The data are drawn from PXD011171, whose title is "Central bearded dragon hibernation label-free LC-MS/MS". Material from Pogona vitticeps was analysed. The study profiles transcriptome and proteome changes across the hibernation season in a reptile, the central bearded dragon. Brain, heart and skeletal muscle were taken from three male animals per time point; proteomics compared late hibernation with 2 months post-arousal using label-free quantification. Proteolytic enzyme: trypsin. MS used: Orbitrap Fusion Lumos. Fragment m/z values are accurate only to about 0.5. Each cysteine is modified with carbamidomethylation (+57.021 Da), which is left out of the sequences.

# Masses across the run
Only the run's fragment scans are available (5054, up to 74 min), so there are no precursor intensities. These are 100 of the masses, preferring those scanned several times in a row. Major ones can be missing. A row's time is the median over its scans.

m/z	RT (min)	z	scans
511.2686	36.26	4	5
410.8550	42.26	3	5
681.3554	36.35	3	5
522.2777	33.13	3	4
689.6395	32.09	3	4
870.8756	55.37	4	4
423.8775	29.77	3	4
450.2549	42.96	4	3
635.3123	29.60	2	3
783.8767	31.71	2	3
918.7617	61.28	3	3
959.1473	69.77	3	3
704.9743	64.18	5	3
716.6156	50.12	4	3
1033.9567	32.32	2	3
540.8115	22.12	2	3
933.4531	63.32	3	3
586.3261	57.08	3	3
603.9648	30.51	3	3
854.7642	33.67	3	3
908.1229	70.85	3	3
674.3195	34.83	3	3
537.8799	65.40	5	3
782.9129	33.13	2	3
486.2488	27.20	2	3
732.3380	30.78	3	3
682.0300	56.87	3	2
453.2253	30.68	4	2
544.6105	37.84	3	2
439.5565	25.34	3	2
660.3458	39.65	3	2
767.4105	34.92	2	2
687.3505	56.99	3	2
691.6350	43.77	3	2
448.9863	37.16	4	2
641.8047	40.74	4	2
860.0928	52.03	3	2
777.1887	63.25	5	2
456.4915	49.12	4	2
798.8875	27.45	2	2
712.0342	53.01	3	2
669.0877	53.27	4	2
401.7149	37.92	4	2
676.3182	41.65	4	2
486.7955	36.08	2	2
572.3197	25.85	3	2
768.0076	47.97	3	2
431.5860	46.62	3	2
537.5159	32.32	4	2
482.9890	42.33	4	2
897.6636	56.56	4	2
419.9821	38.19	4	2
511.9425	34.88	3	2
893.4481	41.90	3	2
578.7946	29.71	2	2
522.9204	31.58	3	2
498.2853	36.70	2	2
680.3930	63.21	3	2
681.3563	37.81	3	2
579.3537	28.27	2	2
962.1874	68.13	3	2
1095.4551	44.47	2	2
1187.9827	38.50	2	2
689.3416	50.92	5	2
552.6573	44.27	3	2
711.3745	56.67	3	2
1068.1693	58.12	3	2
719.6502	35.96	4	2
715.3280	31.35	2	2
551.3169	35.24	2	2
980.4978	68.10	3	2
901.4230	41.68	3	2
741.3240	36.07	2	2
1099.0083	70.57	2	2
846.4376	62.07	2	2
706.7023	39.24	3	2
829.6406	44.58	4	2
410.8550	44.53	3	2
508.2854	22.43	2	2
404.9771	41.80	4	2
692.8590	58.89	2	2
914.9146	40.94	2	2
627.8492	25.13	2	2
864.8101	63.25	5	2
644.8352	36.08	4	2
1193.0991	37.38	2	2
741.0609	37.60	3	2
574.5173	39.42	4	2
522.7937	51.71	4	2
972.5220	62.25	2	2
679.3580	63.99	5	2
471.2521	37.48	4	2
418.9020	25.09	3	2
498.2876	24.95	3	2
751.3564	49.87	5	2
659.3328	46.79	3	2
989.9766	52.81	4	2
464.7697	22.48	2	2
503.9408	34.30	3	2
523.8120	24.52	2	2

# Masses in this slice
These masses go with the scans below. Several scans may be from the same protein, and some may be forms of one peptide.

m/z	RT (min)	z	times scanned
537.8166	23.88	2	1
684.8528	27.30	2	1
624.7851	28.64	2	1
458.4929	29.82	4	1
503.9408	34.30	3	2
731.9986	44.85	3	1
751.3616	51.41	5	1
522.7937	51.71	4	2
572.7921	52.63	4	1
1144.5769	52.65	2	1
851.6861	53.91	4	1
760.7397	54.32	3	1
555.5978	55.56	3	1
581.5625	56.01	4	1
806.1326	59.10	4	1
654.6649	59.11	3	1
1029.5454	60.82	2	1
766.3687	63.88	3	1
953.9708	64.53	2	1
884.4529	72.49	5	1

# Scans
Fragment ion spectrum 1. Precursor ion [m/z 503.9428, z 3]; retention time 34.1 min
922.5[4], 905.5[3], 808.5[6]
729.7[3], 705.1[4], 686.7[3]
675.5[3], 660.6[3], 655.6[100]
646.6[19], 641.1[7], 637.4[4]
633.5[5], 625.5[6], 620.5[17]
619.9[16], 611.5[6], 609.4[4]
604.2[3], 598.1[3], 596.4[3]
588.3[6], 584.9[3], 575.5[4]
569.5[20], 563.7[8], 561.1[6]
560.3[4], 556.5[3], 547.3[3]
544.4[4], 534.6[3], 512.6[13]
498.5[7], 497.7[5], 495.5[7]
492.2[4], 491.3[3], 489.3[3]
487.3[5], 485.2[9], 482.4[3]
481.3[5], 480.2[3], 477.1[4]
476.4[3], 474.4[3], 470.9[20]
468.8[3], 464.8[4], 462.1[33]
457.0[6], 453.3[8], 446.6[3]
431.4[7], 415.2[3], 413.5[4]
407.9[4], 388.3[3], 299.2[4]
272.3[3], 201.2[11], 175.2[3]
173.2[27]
Proposed sequence: TVATNTPPSPGVGRR, high
Annotated peaks: y1 = 175.2, y3 = 388.3, y5 = 544.4, y9 = 922.5, y9 2+ = 462.1, y11 2+ = 569.5, y12 2+ = 619.9, y13 2+ = 655.6, b2 = 201.2, b3 = 272.3, b6 = 588.3, y13-H2O 2+ = 646.6, a2 = 173.2, y9-NH3 2+ or y9-H2O 2+ = 453.3, y10 2+ or b11 2+ = 512.6

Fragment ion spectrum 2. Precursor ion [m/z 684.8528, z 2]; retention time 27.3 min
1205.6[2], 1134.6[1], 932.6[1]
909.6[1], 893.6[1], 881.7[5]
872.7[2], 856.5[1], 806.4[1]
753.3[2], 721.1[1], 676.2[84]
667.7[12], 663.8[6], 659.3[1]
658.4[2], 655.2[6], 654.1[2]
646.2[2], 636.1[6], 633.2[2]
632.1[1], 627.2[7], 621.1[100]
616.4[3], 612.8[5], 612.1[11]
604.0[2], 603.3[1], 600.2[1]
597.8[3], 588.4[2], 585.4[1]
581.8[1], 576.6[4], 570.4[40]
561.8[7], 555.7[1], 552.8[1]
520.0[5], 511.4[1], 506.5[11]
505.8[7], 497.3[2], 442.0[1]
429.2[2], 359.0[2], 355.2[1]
Proposed sequence: unidentified

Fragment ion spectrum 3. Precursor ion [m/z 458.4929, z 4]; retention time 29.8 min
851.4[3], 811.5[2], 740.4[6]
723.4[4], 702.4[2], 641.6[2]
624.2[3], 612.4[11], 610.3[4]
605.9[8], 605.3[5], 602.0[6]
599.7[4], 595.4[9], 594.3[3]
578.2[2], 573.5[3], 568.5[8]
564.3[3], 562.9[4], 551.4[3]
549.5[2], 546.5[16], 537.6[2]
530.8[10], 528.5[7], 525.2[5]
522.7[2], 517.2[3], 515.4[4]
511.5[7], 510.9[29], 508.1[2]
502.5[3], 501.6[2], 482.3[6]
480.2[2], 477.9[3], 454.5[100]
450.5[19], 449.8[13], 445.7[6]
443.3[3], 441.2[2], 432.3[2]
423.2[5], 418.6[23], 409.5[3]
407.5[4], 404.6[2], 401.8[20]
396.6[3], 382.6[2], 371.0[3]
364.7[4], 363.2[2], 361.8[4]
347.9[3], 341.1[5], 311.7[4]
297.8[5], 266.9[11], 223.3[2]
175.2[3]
Proposed sequence: KEFVHVAPSPDTYRGK, high
Annotated peaks: y7 2+ = 418.6, y9 2+ = 510.9, y10 2+ = 546.5, y15 3+ = 568.5, b6 = 740.4, b7 = 811.5, b11-H2O 2+ = 595.4

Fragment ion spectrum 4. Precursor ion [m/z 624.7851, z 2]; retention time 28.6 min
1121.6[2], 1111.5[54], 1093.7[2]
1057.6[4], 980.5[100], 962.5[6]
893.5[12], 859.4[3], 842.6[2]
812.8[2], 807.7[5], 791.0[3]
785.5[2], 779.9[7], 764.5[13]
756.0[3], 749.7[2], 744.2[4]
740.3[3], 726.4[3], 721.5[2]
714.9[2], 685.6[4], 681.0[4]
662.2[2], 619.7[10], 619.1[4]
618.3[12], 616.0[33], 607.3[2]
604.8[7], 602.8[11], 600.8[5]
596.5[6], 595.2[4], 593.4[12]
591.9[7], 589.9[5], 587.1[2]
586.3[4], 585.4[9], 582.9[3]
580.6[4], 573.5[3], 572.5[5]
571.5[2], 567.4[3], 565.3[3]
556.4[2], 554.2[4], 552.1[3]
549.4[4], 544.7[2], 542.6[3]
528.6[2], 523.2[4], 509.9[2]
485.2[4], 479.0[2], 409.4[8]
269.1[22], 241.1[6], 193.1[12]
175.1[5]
Proposed sequence: HMSESQSTSVR, high
Annotated peaks: y1 = 175.1, y5 = 549.4, y7 = 764.5, y8 = 893.5, y9 = 980.5, y10 = 1111.5, b2 = 269.1, b4 = 485.2, y9-H2O = 962.5, b5-H2O = 554.2, a2 = 241.1, precursor-H2O 2+ = 616.0

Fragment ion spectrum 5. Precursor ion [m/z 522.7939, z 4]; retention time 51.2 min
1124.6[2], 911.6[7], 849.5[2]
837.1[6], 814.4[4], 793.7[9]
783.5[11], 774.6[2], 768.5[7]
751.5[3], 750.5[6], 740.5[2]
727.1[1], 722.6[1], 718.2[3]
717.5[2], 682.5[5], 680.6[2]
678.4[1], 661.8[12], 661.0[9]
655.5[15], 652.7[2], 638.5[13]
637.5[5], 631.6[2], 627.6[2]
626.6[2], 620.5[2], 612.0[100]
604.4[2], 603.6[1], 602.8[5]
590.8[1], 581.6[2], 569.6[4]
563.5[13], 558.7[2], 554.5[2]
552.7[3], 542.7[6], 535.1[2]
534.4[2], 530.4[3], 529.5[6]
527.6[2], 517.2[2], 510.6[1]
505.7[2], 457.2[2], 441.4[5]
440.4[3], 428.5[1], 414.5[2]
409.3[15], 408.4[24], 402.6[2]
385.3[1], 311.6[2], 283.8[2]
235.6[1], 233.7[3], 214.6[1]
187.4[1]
Proposed sequence: QIGENLIVPGGVKTIEAHGR, high
Annotated peaks: y4 = 440.4, y5 = 569.6, y6 = 682.5, y7 = 783.5, y8 = 911.6, y11 = 1124.6, y12 3+ = 408.4, y13 2+ = 661.0, b6 = 655.5, b7 = 768.5, b6-H2O = 637.5, b6-NH3 = 638.5, b7-H2O = 750.5

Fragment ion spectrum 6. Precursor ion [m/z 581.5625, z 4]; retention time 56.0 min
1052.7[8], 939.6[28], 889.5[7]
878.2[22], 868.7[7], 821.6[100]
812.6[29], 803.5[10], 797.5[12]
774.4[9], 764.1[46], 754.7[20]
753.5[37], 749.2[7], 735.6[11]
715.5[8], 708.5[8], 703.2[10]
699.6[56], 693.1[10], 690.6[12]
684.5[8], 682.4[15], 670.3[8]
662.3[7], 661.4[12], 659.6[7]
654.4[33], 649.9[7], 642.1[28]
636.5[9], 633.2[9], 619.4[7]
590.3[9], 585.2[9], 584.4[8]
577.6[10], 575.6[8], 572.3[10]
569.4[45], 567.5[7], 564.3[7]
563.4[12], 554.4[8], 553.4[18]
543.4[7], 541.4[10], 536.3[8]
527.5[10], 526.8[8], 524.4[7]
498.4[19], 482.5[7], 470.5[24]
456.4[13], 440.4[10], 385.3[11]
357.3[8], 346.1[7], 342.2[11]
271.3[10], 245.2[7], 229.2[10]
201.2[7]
Proposed sequence: VKEVLLDEDDDLWVTLRHK, high
Annotated peaks: y3 = 440.4, y4 = 553.4, y5 = 654.4, y6 = 753.5, y7 = 939.6, y7 2+ = 470.5, y8 = 1052.7, y8 2+ = 526.8, y9 2+ = 584.4, y10 2+ = 642.1, y11 2+ = 699.6, y12 2+ = 764.1, y13 2+ = 821.6, y14 2+ = 878.2, b3 = 357.3, b4 = 456.4, b5 = 569.4, b6 = 682.4, b7 = 797.5, b11 2+ = 636.5, b12 2+ = 693.1, y4-NH3 = 536.3, y11-H2O 2+ = 690.6, y13-H2O 2+ = 812.6, a5 = 541.4, y4 isotope = 554.4, y6 isotope = 754.7

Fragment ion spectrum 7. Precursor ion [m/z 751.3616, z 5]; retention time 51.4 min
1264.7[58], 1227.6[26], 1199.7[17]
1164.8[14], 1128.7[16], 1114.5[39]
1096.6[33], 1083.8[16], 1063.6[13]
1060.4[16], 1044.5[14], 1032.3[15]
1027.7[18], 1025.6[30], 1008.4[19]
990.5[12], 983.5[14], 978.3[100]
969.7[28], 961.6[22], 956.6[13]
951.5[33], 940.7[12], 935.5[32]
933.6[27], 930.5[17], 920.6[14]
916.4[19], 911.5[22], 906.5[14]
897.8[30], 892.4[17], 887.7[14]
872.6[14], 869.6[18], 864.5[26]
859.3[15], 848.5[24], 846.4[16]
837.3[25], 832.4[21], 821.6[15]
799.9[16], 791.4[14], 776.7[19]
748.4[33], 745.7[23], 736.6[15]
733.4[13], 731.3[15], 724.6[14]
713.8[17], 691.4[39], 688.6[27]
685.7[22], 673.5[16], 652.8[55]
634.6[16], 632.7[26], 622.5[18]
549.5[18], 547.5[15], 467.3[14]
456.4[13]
Proposed sequence: ALGDHQNQSYLQAASDVPGGHNLDPAANYNSPKFR, high
Annotated peaks: y4 = 547.5, y6 = 748.4, y7 = 911.5, y7 2+ = 456.4, y8 = 1025.6, y9 = 1096.6, y11 = 1264.7, y15 2+ = 872.6, y18 2+ = 978.3, y18 3+ = 652.8, y19 2+ = 1027.7, y21 2+ = 1128.7, y23 2+ = 1199.7, b8 = 864.5, b9 = 951.5, b10 = 1114.5, b11 = 1227.6, b8-H2O = 846.4

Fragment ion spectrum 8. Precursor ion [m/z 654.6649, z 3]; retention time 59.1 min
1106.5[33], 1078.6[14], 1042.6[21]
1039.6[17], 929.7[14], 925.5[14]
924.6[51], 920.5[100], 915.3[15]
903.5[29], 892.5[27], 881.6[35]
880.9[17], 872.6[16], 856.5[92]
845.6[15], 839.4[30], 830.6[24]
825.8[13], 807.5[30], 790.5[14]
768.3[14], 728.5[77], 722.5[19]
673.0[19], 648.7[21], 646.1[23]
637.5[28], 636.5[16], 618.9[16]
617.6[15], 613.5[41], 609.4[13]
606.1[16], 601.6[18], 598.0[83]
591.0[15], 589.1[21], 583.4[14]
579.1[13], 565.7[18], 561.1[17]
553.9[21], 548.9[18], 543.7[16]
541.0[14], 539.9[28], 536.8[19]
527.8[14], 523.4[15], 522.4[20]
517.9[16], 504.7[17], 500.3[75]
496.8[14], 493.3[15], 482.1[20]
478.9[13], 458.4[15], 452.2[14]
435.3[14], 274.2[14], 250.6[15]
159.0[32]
Proposed sequence: NSTSRFNLWQDLPEVR, high
Annotated peaks: y2 = 274.2, y4 = 500.3, y5 = 613.5, y6 = 728.5, y7 = 856.5, y8 = 1042.6, y13 2+ = 830.6, y15 2+ = 924.6, b7 = 807.5, b8 = 920.5, b9 = 1106.5, b9 2+ = 553.9, precursor-H2O 3+ = 648.7, imm. W = 159.0

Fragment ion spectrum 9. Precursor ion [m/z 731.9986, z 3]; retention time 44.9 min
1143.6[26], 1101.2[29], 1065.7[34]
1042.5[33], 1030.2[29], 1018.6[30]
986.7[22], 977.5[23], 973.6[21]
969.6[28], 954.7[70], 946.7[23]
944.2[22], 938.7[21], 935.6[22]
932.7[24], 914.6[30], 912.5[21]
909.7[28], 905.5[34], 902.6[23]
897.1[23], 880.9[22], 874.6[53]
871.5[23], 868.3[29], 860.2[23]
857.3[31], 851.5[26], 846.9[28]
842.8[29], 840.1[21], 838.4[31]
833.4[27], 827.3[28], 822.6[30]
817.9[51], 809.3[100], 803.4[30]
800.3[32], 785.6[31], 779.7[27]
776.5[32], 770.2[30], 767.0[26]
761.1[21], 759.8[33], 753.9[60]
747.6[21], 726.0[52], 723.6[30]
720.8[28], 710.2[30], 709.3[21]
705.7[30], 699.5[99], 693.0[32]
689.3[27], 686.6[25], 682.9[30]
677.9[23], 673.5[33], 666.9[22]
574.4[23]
Proposed sequence: TGQCIQSFETHESDVNSVR, high
Annotated peaks: y5 = 574.4, y6 = 689.3, y7 = 776.5, y8 = 905.5, y9 = 1042.5, y10 = 1143.6, y14 2+ = 817.9, y15 2+ = 874.6, y16 2+ = 954.7, y17 2+ = 1018.6, b12 2+ or y12 2+ = 710.2

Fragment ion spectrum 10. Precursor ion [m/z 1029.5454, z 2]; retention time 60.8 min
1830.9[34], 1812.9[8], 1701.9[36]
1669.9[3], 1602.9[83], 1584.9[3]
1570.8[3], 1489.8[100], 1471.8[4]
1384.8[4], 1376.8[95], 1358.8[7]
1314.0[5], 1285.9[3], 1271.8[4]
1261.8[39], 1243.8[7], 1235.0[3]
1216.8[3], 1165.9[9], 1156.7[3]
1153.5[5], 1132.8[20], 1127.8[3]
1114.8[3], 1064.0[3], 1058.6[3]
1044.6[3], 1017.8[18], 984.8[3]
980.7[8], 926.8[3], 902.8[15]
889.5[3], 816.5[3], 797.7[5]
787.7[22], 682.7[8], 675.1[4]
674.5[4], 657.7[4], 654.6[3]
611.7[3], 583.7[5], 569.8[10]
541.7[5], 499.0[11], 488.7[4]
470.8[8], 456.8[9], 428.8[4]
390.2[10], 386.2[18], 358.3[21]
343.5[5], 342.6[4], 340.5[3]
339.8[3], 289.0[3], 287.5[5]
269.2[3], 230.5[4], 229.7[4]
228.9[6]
Compared with scan 6, the neutral mass is about 265.14 Da lighter. Shared peaks include that scan's b5, b6 and b7. Shifted by that mass: scan 6's y6 to 488.7 (y4 here), y7 to 674.5 (y5 here), y8 to 787.7 (y6 here).
Proposed sequence: VKEVLLDEDDDLWVTLR, high
Annotated peaks: y4 = 488.7, y5 = 674.5, y6 = 787.7, y7 = 902.8, y8 = 1017.8, y9 = 1132.8, y10 = 1261.8, y11 = 1376.8, y12 = 1489.8, y13 = 1602.9, y14 = 1701.9, y15 = 1830.9, b5 = 569.8, b6 = 682.7, b7 = 797.7, b8 = 926.8, b10 = 1156.7, b11 = 1271.8, b12 = 1384.8, b13 = 1570.8, b14 = 1669.9, y5-NH3 = 657.7, y9-H2O = 1114.8, y11-H2O = 1358.8, y12-H2O = 1471.8, y13-H2O = 1584.9, y15-H2O = 1812.9, b3-NH3 = 340.5, a5 = 541.7, a6 = 654.6

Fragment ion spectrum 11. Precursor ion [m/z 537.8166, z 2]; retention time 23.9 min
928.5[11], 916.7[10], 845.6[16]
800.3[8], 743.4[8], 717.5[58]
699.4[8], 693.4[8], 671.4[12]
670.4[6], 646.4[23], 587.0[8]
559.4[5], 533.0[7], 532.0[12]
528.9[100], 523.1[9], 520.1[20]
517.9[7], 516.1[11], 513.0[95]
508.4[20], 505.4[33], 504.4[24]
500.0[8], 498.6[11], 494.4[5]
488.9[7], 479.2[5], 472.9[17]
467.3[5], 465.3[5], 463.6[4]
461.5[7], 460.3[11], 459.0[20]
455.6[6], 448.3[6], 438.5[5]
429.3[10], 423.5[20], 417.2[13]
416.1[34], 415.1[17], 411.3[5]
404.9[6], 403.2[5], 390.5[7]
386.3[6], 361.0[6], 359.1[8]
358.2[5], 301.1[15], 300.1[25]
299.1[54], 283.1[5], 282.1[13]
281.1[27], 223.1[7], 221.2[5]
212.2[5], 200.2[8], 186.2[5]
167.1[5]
Proposed sequence: GTAKASVGAGKK, high
Annotated peaks: y4 = 403.2, y5 = 460.3, y6 = 559.4, y7 = 646.4, y8 = 717.5, y9 = 845.6, y9 2+ = 423.5, y10 = 916.7, y10 2+ = 459.0, b4 = 358.2, b5 = 429.3, b9 = 743.4, b10 = 800.3, b11 = 928.5, y4-NH3 = 386.3, y8-H2O = 699.4, b3-H2O = 212.2, b5-H2O = 411.3, precursor-H2O 2+ = 528.9

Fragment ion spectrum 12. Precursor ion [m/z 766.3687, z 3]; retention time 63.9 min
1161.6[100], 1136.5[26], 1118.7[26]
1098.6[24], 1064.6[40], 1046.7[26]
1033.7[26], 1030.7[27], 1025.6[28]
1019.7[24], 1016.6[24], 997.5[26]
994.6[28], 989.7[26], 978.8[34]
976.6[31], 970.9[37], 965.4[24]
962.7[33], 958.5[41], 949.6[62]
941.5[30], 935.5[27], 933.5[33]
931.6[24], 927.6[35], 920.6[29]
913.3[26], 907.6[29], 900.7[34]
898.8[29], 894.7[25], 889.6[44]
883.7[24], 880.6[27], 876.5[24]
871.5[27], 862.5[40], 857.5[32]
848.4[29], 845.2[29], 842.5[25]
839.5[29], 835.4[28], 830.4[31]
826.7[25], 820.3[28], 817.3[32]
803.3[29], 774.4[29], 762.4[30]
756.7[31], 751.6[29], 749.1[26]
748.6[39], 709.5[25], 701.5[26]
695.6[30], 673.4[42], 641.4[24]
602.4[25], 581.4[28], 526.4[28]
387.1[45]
Proposed sequence: AAHVFFTDSCPDSLFNELVK, high
Annotated peaks: y5 = 602.4, y7 = 862.5, y8 = 949.6, y9 = 1064.6, y10 = 1161.6, y10 2+ = 581.4, y13 2+ = 762.4, b5 = 526.4, b6 = 673.4, b7 = 774.4, b8 = 889.6, b9 = 976.6, b10 = 1136.5, b15 2+ = 848.4, y8-H2O = 931.6, b8-H2O = 871.5, b9-H2O = 958.5, b13-H2O 2+ = 709.5, b15-H2O 2+ = 839.5

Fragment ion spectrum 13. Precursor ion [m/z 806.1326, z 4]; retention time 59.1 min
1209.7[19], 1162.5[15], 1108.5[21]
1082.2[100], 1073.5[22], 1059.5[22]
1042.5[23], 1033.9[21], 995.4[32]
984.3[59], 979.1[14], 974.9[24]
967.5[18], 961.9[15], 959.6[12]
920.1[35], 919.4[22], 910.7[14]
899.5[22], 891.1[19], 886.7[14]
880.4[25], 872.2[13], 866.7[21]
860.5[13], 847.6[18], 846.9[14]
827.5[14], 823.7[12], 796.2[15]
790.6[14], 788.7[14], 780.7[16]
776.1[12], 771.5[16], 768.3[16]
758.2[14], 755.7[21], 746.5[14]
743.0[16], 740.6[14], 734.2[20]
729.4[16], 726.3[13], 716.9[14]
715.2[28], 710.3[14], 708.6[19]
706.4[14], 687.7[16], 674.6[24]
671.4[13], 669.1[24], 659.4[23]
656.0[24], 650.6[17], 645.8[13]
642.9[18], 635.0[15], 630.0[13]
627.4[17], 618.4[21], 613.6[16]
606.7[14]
Proposed sequence: QKFCGMFCPVEGSLENKTIDFDSLSVGR, high
Annotated peaks: y6 = 618.4, y8 = 880.4, y9 = 995.4, y10 = 1108.5, y11 = 1209.7, y15 2+ = 847.6, y16 2+ = 891.1, y18 2+ = 984.3, y19 2+ = 1033.9, y20 2+ = 1082.2, b7 = 899.5, b8 = 1059.5

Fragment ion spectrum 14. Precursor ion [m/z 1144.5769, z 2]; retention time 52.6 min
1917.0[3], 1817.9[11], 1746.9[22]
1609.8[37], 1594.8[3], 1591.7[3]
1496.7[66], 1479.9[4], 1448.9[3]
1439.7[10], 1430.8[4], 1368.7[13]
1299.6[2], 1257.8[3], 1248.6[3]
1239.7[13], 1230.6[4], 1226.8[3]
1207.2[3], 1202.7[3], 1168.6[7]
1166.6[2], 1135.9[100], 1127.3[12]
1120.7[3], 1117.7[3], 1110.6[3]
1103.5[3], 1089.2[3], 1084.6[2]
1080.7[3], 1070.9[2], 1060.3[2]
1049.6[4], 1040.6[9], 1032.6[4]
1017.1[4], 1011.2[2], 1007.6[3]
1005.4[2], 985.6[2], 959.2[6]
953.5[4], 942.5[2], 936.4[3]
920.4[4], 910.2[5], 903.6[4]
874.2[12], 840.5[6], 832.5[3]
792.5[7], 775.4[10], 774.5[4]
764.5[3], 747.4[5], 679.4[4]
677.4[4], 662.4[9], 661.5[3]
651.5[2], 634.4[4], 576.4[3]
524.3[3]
Proposed sequence: QKDVAHLGAEAQSLYTWQSR, high
Annotated peaks: y4 = 576.4, y5 = 677.4, y6 = 840.5, y7 = 953.5, y8 = 1040.6, y9 = 1168.6, y10 = 1239.7, y11 = 1368.7, y12 = 1439.7, y13 = 1496.7, y14 = 1609.8, y15 = 1746.9, y15 2+ = 874.2, y16 = 1817.9, y17 = 1917.0, y19 2+ = 1080.7, b6 = 679.4, b7 = 792.5, b9 = 920.4, b10 = 1049.6, b11 = 1120.7, b12 = 1248.6, b14 = 1448.9, y7-NH3 = 936.4, y14-H2O = 1591.7, b5-H2O = 524.3, b6-H2O = 661.5, b6-NH3 = 662.4, b7-H2O = 774.5, b7-NH3 = 775.4, b8-NH3 = 832.5, b9-NH3 = 903.6, b10-NH3 = 1032.6, b12-H2O = 1230.6, b14-H2O = 1430.8, b15-NH3 = 1594.8, a6 = 651.5, a7 = 764.5, precursor-H2O 2+ = 1135.9

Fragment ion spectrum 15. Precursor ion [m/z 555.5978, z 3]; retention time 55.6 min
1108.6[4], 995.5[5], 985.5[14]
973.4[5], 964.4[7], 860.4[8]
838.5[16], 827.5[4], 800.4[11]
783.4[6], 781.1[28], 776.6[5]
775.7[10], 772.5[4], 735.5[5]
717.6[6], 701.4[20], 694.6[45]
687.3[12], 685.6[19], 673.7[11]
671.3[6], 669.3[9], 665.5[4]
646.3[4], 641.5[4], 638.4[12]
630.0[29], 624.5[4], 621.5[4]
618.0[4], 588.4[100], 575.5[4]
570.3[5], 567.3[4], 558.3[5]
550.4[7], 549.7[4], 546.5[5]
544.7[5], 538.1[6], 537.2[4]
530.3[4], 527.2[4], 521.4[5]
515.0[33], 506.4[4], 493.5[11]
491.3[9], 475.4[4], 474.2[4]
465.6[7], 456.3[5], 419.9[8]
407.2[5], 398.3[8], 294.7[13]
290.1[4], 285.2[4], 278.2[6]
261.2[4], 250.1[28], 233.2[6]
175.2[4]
Proposed sequence: NYECIFHIPGSATR, high
Annotated peaks: y1 = 175.2, y5 = 491.3, y6 = 588.4, y6 2+ = 294.7, y7 = 701.4, y8 = 838.5, y8 2+ = 419.9, y9 = 985.5, y9 2+ = 493.5, y11 2+ = 630.0, y12 2+ = 694.6, y13 2+ = 775.7, b2 = 278.2, b3 = 407.2, b4 = 567.3, b6 = 827.5, b7 = 964.4, y6-H2O = 570.3, a2 = 250.1

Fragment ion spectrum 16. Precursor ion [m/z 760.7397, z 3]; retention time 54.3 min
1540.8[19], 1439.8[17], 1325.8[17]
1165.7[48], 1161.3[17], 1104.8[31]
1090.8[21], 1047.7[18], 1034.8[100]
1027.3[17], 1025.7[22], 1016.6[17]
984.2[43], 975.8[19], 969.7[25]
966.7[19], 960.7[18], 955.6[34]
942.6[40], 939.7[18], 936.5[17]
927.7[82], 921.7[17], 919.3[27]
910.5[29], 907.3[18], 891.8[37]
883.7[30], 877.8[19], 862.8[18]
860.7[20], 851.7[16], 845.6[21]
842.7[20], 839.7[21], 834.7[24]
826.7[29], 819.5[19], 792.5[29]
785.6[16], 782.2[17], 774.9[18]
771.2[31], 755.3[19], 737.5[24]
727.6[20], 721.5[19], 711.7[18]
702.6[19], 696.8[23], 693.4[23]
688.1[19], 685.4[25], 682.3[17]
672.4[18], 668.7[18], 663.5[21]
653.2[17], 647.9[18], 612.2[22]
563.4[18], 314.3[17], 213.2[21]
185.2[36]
Proposed sequence: VITIANQTNCPLYVTKVMSK, high
Annotated peaks: y6 = 693.4, y7 = 792.5, y10 = 1165.7, y12 = 1439.8, y13 = 1540.8, y13 2+ = 771.2, y15 2+ = 891.8, y16 2+ = 927.7, y17 2+ = 984.2, y18 2+ = 1034.8, b2 = 213.2, b3 = 314.3, y18-H2O 2+ = 1025.7, b14-H2O 2+ = 785.6, a2 = 185.2, y11 2+ or b12 2+ = 663.5, y8 or b9 = 955.6, y11 or b12 = 1325.8

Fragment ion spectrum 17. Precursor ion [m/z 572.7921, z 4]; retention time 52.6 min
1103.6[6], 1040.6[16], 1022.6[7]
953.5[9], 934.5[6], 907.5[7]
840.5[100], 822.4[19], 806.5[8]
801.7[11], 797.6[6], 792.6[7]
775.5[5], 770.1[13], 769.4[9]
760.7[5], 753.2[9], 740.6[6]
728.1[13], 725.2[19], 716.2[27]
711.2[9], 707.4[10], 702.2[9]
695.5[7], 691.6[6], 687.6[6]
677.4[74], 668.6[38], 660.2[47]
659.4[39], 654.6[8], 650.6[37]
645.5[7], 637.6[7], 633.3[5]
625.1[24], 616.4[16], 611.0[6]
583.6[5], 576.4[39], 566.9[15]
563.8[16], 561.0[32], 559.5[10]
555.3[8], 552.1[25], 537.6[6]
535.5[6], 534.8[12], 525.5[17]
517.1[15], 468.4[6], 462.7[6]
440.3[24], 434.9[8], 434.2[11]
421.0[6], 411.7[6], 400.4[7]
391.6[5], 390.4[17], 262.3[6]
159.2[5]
Same neutral mass as scan 14, at another charge and at about the same time. Shared peaks include that scan's b7, y4, y5, y6, y7 and y8.
Proposed sequence: QKDVAHLGAEAQSLYTWQSR, high
Annotated peaks: y2 = 262.3, y3 = 390.4, y4 = 576.4, y5 = 677.4, y6 = 840.5, y7 = 953.5, y8 = 1040.6, b7 = 792.6, b10 2+ = 525.5, b11 2+ = 561.0, b12 2+ = 625.1, b13 2+ = 668.6, b14 2+ = 725.2, b15 2+ = 806.5, y6-H2O = 822.4, y8-H2O = 1022.6, b7-NH3 = 775.5, b11-NH3 = 1103.6, b13-H2O 2+ or y5-H2O = 659.4, imm. W = 159.2

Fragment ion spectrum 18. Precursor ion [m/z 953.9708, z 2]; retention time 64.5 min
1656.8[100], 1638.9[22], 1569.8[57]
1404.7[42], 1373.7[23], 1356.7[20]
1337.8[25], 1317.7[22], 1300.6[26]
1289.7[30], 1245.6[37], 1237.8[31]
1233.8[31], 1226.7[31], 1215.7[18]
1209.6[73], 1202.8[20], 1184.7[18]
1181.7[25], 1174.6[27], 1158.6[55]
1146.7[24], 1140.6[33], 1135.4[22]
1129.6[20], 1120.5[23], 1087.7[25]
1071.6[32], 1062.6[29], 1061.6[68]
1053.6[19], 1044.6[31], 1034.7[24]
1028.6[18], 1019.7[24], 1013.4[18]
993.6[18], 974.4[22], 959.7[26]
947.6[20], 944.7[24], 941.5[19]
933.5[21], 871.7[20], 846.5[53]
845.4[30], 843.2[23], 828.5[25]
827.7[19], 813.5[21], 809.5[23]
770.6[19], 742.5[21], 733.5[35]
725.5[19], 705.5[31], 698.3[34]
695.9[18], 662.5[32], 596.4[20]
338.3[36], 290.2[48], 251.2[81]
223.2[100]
Proposed sequence: HISPVQALSEFKAMDSF, high
Annotated peaks: y6 = 698.3, y7 = 845.4, y8 = 974.4, y9 = 1061.6, y10 = 1174.6, y11 = 1245.6, y12 = 1373.7, y14 = 1569.8, y15 = 1656.8, b2 = 251.2, b3 = 338.3, b6 = 662.5, b7 = 733.5, b8 = 846.5, b9 = 933.5, b10 = 1062.6, b11 = 1209.6, b12 = 1337.8, b14 2+ = 770.6, b16 2+ = 871.7, y12-NH3 = 1356.7, y15-H2O = 1638.9, a2 = 223.2

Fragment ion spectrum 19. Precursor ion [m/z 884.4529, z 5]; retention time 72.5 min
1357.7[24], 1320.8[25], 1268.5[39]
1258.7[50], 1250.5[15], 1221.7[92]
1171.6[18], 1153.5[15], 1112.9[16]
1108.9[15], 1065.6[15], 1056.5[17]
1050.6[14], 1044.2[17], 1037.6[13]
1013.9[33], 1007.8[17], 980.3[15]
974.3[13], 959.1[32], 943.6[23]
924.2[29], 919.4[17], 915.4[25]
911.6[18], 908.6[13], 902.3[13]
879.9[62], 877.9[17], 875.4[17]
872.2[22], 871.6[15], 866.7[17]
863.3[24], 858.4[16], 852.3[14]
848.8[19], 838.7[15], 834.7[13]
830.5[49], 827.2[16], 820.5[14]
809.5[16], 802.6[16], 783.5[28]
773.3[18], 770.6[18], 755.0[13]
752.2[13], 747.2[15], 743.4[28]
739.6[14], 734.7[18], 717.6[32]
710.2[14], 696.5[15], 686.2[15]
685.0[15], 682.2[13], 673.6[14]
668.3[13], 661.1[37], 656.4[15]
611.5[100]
Compared with scan 5, the neutral mass is about 2330.08 Da heavier. The peaks in common include that scan's y7, y8 and y13 2+.
Proposed sequence: IVNDDQSFYADIYMEDGLIKQIGENLIVPGGVKTIEAHGR, high
Annotated peaks: y7 = 783.5, y8 = 911.6, y12 = 1221.7, y12 2+ = 611.5, y13 = 1320.8, y13 2+ = 661.1, y14 2+ = 717.6, y18 2+ = 924.2, y21 2+ = 1108.9, y27 3+ = 959.1, b8 = 919.4, b10 = 1153.5, b11 = 1268.5, b6-NH3 = 668.3, b11-H2O or y24 2+ = 1250.5

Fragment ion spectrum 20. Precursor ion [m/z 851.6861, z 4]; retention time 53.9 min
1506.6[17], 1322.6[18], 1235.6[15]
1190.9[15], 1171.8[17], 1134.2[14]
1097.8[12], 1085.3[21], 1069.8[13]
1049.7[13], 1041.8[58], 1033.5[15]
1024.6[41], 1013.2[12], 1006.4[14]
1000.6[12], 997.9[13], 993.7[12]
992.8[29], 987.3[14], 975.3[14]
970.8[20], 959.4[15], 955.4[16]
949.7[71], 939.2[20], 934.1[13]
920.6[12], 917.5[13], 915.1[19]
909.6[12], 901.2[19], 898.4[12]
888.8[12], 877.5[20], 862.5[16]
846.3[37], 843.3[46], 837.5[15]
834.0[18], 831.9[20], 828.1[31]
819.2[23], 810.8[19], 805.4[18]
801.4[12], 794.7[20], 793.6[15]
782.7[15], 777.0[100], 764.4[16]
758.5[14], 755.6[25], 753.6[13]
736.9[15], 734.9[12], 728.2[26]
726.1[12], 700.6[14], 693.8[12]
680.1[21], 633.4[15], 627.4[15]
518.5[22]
Proposed sequence: KSELGNTFFPNSPSPFTPPPPQTPSPHVSRR, fairly high
Annotated peaks: y12 2+ = 680.1, y14 2+ = 777.0, y16 2+ = 901.2, y17 2+ = 949.7, y19 2+ = 1041.8, y20 2+ = 1085.3, y22 2+ = 1190.9, y23 3+ = 843.3, b8 = 877.5, b9 = 1024.6, b11 = 1235.6, b12 = 1322.6, b14 = 1506.6, b18 2+ = 975.3, b15-H2O 2+ = 793.6, y8-H2O or b17-H2O 2+ = 917.5

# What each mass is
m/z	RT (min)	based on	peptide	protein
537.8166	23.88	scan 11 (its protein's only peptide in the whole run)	GTAKASVGAGKK	RPS24 (rests on one peptide)
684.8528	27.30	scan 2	unassigned	-
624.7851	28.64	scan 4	HMSESQSTSVR	DLGAP2
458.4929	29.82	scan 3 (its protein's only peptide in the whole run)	KEFVHVAPSPDTYRGK	ETNPPL (rests on one peptide)
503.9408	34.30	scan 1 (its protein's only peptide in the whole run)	TVATNTPPSPGVGRR	TNS1 (rests on one peptide)
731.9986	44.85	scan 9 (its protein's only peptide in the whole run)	TGQCIQSFETHESDVNSVR	GNB5 (rests on one peptide)
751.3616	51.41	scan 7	ALGDHQNQSYLQAASDVPGGHNLDPAANYNSPKFR	DLGAP2
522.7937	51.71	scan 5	QIGENLIVPGGVKTIEAHGR	DPYSL2
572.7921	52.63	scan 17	QKDVAHLGAEAQSLYTWQSR	DPYSL2
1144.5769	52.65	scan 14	QKDVAHLGAEAQSLYTWQSR	DPYSL2
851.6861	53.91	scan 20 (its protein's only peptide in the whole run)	KSELGNTFFPNSPSPFTPPPPQTPSPHVSRR	SOS1 (rests on one peptide)
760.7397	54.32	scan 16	VITIANQTNCPLYVTKVMSK	DPYSL2
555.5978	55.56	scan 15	NYECIFHIPGSATR	PLXNA1
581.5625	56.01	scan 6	VKEVLLDEDDDLWVTLRHK	Syntaxin-binding protein 1 isoform X1 (A0ABM5F5H4)
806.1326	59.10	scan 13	QKFCGMFCPVEGSLENKTIDFDSLSVGR	DPYSL2
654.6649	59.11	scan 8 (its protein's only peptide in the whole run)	NSTSRFNLWQDLPEVR	NGEF (rests on one peptide)
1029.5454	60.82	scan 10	VKEVLLDEDDDLWVTLR	Syntaxin-binding protein 1 isoform X1 (A0ABM5F5H4)
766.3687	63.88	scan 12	AAHVFFTDSCPDSLFNELVK	Syntaxin-binding protein 1 isoform X1 (A0ABM5F5H4)
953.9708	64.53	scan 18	HISPVQALSEFKAMDSF	CTNNA2
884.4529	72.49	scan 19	IVNDDQSFYADIYMEDGLIKQIGENLIVPGGVKTIEAHGR	DPYSL2

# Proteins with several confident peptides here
- Scans 4 and 7: 2 peptides of Disks large-associated protein 2 isoform X1 (DLGAP2, A0ABM5GGT7). These scans cover residues 490-524 and 700-710 of its 1056 residues.
- Scans 5, 13, 14, 16, 17 and 19: 5 peptides of Dihydropyrimidinase-related protein 2 (DPYSL2, A0A6J0VE68). These scans cover residues 37-64, 75-94, 135-174 and 350-369 of its 683 residues.
- Scans 6, 10 and 12: 3 peptides of Syntaxin-binding protein 1 isoform X1 (LOC110089878, A0ABM5F5H4). These scans cover residues 101-120 and 276-294 of its 603 residues.